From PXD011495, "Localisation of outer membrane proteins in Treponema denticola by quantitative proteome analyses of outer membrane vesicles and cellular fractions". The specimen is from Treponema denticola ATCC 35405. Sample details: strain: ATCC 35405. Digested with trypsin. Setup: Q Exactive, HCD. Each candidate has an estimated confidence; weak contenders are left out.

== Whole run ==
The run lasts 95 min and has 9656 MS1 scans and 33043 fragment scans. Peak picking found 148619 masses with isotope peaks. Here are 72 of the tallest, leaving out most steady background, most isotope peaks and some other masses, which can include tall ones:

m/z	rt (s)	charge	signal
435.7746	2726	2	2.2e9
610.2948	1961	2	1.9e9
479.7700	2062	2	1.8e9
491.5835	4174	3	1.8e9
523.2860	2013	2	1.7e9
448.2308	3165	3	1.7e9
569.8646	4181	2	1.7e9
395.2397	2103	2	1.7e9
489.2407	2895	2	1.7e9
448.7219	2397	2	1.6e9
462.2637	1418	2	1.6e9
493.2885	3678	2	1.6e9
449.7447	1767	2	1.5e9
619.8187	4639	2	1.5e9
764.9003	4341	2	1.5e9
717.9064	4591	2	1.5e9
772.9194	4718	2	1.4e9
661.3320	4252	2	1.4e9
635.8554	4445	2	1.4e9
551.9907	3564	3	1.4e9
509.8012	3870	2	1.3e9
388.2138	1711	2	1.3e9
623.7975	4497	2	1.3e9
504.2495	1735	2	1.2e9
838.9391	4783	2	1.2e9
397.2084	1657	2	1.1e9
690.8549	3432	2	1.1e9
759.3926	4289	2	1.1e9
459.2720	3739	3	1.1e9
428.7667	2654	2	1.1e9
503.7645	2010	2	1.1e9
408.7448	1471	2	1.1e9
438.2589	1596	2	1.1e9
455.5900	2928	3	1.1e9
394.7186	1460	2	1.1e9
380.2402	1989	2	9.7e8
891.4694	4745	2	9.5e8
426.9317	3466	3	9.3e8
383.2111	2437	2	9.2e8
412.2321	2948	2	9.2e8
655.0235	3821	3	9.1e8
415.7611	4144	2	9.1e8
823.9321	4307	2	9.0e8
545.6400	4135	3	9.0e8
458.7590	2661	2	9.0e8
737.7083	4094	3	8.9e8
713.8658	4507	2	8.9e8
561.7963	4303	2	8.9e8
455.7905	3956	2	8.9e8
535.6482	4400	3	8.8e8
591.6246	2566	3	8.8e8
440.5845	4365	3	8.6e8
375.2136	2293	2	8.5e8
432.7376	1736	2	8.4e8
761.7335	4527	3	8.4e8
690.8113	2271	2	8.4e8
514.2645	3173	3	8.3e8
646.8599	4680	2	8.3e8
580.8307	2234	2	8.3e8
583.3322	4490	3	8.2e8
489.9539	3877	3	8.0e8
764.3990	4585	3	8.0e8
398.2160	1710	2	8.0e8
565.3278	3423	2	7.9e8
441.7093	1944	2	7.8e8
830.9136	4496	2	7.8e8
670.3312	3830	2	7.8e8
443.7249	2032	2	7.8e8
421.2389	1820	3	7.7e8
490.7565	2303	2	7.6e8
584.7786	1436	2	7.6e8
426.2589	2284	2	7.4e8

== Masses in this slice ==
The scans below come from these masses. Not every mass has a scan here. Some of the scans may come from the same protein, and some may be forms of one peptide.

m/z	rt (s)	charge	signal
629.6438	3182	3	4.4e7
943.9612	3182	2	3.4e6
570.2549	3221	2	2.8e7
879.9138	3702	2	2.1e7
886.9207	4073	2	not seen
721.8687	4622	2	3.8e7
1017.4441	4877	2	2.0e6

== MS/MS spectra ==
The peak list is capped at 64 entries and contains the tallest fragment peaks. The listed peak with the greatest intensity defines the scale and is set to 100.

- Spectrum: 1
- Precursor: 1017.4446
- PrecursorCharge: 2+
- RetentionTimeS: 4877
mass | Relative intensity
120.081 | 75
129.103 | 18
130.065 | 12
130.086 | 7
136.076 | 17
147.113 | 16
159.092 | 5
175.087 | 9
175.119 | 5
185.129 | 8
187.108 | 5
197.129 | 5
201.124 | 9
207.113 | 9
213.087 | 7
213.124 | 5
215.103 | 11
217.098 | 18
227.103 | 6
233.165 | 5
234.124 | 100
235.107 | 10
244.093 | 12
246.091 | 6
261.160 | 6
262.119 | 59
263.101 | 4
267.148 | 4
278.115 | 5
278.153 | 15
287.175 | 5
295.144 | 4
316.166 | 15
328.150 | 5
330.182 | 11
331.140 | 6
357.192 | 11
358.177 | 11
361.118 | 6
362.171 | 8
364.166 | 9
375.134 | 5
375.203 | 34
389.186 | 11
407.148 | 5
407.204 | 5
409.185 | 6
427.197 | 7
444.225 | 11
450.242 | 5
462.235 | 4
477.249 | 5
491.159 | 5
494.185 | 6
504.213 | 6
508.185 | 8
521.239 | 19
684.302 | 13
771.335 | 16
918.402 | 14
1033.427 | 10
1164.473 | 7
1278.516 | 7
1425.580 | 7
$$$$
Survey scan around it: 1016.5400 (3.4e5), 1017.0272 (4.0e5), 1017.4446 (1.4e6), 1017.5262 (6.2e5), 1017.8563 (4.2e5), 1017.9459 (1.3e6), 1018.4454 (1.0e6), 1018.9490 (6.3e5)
Interpreted peaks:
234.124 → a2+
120.081 → F immonium
262.119 → b2+
375.203 → b3+
521.239 → y4+
129.103 → y1-H2O+
217.098 → int. SF-H2O
136.076 → Y immonium
771.335 → y6+
147.113 → y1+
278.153 → y2+
918.402 → y7+
684.302 → y5+
244.093 → int. NE
389.186 → y3-H2O+
358.177 → b3-NH3+
444.225 → b4-H2O+
357.192 → b3-H2O+
235.107 → int. SF
1033.427 → y8+
207.113 → int. SF-CO
201.124 → int. LS
508.185 → int. FNMD
130.086 → y1-NH3+
1164.473 → y9+
1425.580 → y11+
1278.516 → y10+
504.213 → y4-NH3+
361.118 → int. NMD
494.185 → int. SYNE
246.091 → int. NM
409.185 → int. FFN
261.160 → int. FL
233.165 → int. FL-CO
278.115 → int. YN
375.134 → int. NEM
267.148 → int. FF-CO
462.235 → b4+
295.144 → int. FF
263.101 → int. DF
Candidate: NFLSFFNMDFSYNEMK - 0.99

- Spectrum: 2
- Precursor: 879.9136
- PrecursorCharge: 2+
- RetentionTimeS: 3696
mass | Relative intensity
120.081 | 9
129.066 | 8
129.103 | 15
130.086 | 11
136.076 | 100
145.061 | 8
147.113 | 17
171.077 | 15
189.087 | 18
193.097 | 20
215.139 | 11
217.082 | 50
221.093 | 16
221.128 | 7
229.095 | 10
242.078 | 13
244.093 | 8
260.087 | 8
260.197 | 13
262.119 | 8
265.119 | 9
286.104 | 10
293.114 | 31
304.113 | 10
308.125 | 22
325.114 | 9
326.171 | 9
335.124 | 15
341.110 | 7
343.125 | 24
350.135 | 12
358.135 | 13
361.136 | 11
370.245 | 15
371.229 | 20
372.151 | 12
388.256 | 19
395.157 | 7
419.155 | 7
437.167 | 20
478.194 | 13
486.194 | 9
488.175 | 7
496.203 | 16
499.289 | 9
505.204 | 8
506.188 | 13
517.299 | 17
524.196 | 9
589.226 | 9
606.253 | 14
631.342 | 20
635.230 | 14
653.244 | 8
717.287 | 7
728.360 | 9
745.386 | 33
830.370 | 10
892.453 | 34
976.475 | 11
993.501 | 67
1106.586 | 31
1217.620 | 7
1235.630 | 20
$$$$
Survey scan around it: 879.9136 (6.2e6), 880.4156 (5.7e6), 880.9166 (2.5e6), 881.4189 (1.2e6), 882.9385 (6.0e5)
Interpreted peaks:
136.076 → Y immonium
993.501 → y8+
217.082 → b2+
892.453 → y7+
745.386 → y6+
1106.586 → y9+
293.114 → int. YE
343.125 → b4-H2O+
308.125 → int. SGY
371.229 → y3-NH3+
193.097 → int. GY-CO
437.167 → int. SGYE
1235.630 → y10+
631.342 → y5+
388.256 → y3+
189.087 → a2+
517.299 → y4+
147.113 → y1+
496.203 → a5+
221.093 → int. GY
370.245 → y3-H2O+
129.103 → y1-H2O+
635.230 → b6-H2O+
260.197 → y2+
358.135 → int. NNE
242.078 → int. DSG-H2O
506.188 → b5-H2O+
350.135 → int. GYE
372.151 → int. NEQ
130.086 → y1-NH3+
976.475 → y8-NH3+
361.136 → b4+
215.139 → int. IT
229.095 → int. NN
286.104 → b3-H2O+
304.113 → b3+
486.194 → int. NNEQ
499.289 → y4-H2O+
120.081 → F immonium
728.360 → y12++
524.196 → b5+
265.119 → int. YE-CO
145.061 → int. SG
505.204 → int. FNNE
653.244 → b6+
260.087 → int. DSG
262.119 → int. FN
244.093 → int. NE
1217.620 → y10-H2O+
Candidate: TDSGYEITFNNEQLK - 0.99

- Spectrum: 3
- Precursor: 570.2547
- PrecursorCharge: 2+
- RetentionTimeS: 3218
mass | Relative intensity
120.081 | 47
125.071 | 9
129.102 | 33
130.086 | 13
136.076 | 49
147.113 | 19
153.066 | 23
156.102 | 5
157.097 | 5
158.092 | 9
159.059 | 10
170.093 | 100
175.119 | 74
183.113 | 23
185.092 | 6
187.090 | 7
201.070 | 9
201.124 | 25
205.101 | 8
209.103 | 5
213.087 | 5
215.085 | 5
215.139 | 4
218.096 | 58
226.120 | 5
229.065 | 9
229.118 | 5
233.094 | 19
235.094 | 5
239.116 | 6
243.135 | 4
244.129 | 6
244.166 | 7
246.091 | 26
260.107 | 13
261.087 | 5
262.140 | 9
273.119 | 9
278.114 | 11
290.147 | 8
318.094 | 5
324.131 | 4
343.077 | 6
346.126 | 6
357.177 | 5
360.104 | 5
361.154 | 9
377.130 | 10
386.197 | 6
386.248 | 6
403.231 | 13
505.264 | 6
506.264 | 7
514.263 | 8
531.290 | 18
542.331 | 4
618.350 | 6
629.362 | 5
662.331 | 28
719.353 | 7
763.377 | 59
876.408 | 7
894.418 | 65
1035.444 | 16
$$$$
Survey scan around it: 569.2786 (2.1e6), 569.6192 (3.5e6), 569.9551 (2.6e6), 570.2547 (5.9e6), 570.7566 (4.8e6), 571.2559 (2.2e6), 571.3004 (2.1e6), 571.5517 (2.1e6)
Interpreted peaks:
175.119 → y1+
894.418 → y7+
763.377 → y6+
218.096 → a2+
662.331 → y5+
246.091 → b2+
201.124 → int. LD-CO
233.094 → int. MT
531.290 → y4+
260.107 → int. MQ
403.231 → y3+
377.130 → b3+
273.119 → y2-NH3+
158.092 → y1-NH3+
229.065 → b2-NH3+
361.154 → int. TMQ
514.263 → y4-NH3+
205.101 → int. MT-CO
290.147 → y2+
876.408 → y7-H2O+
360.104 → b3-NH3+
229.118 → int. LD
357.177 → int. QLD
215.085 → int. MT-H2O
Candidate: NMMTMQLDR - 0.99

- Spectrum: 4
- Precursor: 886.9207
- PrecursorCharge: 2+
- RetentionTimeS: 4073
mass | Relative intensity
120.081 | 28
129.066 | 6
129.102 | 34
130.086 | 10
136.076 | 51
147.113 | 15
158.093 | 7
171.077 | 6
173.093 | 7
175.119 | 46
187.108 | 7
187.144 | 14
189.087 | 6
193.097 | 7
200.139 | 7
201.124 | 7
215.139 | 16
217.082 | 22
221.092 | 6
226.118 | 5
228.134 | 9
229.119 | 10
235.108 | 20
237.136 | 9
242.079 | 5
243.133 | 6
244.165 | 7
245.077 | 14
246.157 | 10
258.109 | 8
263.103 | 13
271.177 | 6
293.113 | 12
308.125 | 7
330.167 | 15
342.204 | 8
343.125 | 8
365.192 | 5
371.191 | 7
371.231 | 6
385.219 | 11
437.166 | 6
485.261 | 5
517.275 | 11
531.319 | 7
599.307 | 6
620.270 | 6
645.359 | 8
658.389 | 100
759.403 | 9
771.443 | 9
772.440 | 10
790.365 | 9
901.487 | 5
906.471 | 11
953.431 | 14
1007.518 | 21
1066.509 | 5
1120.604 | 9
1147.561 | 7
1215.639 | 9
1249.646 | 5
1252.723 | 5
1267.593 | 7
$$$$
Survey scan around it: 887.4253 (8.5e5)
Relative to scan 2, this peptide measures about 14.01 Da heavier. Shared peaks include that scan's b2+ and y1+. Shifted by that mass: that scan's y4+ to 531.319, y5+ to 645.359, y6+ to 759.403, y7+ to 906.471, y8+ to 1007.518.
Interpreted peaks:
136.076 → Y immonium
129.102 → y1-H2O+
120.081 → F immonium
217.082 → b2+
1007.518 → y8+
147.113 → y1+
906.471 → y7+
130.086 → y1-NH3+
759.403 → y6+
1120.604 → y9+
343.125 → b4-H2O+
645.359 → y5+
308.125 → int. SGY
531.319 → y4+
189.087 → a2+
371.231 → y3-NH3+
437.166 → int. SGYE
1249.646 → y10+
Candidate: TDSGYEITFNNE[Methyl]QLK - 0.90

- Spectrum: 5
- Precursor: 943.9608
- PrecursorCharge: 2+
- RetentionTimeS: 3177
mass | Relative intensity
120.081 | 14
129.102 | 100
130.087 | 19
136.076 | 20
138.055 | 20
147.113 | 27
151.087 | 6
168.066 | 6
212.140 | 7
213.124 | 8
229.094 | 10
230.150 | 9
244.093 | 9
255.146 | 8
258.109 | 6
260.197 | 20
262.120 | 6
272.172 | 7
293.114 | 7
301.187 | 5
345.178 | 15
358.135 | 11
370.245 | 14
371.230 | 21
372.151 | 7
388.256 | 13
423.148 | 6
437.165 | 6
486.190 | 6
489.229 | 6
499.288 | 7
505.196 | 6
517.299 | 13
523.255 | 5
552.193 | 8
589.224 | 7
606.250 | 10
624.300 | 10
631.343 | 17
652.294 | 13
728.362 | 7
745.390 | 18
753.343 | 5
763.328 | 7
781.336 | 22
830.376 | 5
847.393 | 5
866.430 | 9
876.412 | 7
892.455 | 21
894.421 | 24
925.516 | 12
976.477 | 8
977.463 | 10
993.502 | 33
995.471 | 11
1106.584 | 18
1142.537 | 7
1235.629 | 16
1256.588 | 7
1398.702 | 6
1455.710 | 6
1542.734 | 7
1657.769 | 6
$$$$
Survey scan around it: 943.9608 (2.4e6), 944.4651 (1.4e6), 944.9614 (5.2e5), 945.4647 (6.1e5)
Relative to scan 2, the neutral mass is about 128.09 Da heavier. The peaks in common include scan 2's y4+, y5+, y6+, y7+, y8+, y9+, y10+ and y12++. Moved by the same mass: scan 2's b2+ to 345.178 (b3+ here), b4+ to 489.229 (b5+ here), b5+ to 652.294 (b6+ here), b6+ to 781.336 (b7+ here).
Interpreted peaks:
129.102 → y1-H2O+
993.502 → y8+
147.113 → y1+
894.421 → b8+
781.336 → b7+
892.455 → y7+
371.230 → y3-NH3+
260.197 → y2+
136.076 → Y immonium
130.087 → y1-NH3+
745.390 → y6+
1106.584 → y9+
631.343 → y5+
1235.629 → y10+
345.178 → b3+
120.081 → F immonium
370.245 → y3-H2O+
652.294 → b6+
517.299 → y4+
388.256 → y3+
995.471 → b9+
358.135 → int. NNE
624.300 → a6+
229.094 → int. NN
977.463 → b9-H2O+
866.430 → a8+
244.093 → int. NE
230.150 → b2+
213.124 → b2-NH3+
976.477 → y8-NH3+
728.362 → y12++
763.328 → b7-H2O+
293.114 → int. YE
499.288 → y4-H2O+
372.151 → int. NEQ
876.412 → b8-H2O+
1542.734 → y13+
212.140 → b2-H2O+
1142.537 → b10+
1256.588 → b11+
437.165 → int. SGYE
489.229 → b5+
262.120 → int. FN
1657.769 → y14+
258.109 → int. EQ
1455.710 → y12+
1398.702 → y11+
423.148 → int. DSGY
753.343 → a7+
Candidate: KTDSGYEITFNNEQLK - 0.99

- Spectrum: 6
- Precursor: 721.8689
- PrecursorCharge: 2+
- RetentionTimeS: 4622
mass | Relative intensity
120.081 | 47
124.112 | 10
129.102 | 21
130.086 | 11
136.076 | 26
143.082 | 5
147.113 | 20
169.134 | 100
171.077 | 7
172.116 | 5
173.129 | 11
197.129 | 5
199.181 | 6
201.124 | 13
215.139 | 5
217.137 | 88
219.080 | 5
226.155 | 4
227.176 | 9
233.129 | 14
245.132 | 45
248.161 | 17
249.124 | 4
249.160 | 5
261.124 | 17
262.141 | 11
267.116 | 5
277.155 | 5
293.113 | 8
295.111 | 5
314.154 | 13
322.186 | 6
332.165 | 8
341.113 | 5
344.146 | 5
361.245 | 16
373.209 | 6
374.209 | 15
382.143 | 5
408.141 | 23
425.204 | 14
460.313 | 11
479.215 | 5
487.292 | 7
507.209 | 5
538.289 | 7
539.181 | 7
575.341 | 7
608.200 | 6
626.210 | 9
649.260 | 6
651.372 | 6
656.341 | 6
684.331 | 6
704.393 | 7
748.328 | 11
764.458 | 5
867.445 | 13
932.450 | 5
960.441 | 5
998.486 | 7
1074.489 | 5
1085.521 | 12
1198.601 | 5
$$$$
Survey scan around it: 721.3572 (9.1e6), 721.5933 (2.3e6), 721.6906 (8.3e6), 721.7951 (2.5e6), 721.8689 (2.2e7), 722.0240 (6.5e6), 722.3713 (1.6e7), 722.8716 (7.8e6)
Interpreted peaks:
217.137 → a2+
245.132 → b2+
136.076 → Y immonium
408.141 → int. YED
129.102 → y1-H2O+
147.113 → y1+
248.161 → y2+
361.245 → y3+
314.154 → int. MLS-H2O
867.445 → y7+
1085.521 → y9+
130.086 → y1-NH3+
460.313 → y4+
332.165 → int. MLS
539.181 → int. MYED
575.341 → y5+
998.486 → y8+
382.143 → int. SMY
344.146 → int. EDV
1198.601 → y10+
507.209 → int. YEDV
Candidate: LMLSMYEDVLTK - 0.99

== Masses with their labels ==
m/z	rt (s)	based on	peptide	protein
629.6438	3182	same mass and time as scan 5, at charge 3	KTDSGYEITFNNEQLK	Lipoprotein (Q73KM9)
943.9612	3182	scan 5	KTDSGYEITFNNEQLK	Lipoprotein (Q73KM9)
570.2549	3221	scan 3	NMMTMQLDR	Lipoprotein (Q73KM9)
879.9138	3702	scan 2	TDSGYEITFNNEQLK	Lipoprotein (Q73KM9)
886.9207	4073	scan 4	TDSGYEITFNNE[Methyl]QLK	Lipoprotein (Q73KM9)
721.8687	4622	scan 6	LMLSMYEDVLTK	Lipoprotein (Q73KM9)
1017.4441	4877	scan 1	NFLSFFNMDFSYNEMK	Lipoprotein (Q73KM9)

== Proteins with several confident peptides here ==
- Scans 1, 2, 3, 4, 5 and 6: 5 peptides of Lipoprotein (TDE_2188, Q73KM9). These scans cover residues 174-198, 219-234 and 252-263 of its 515 residues.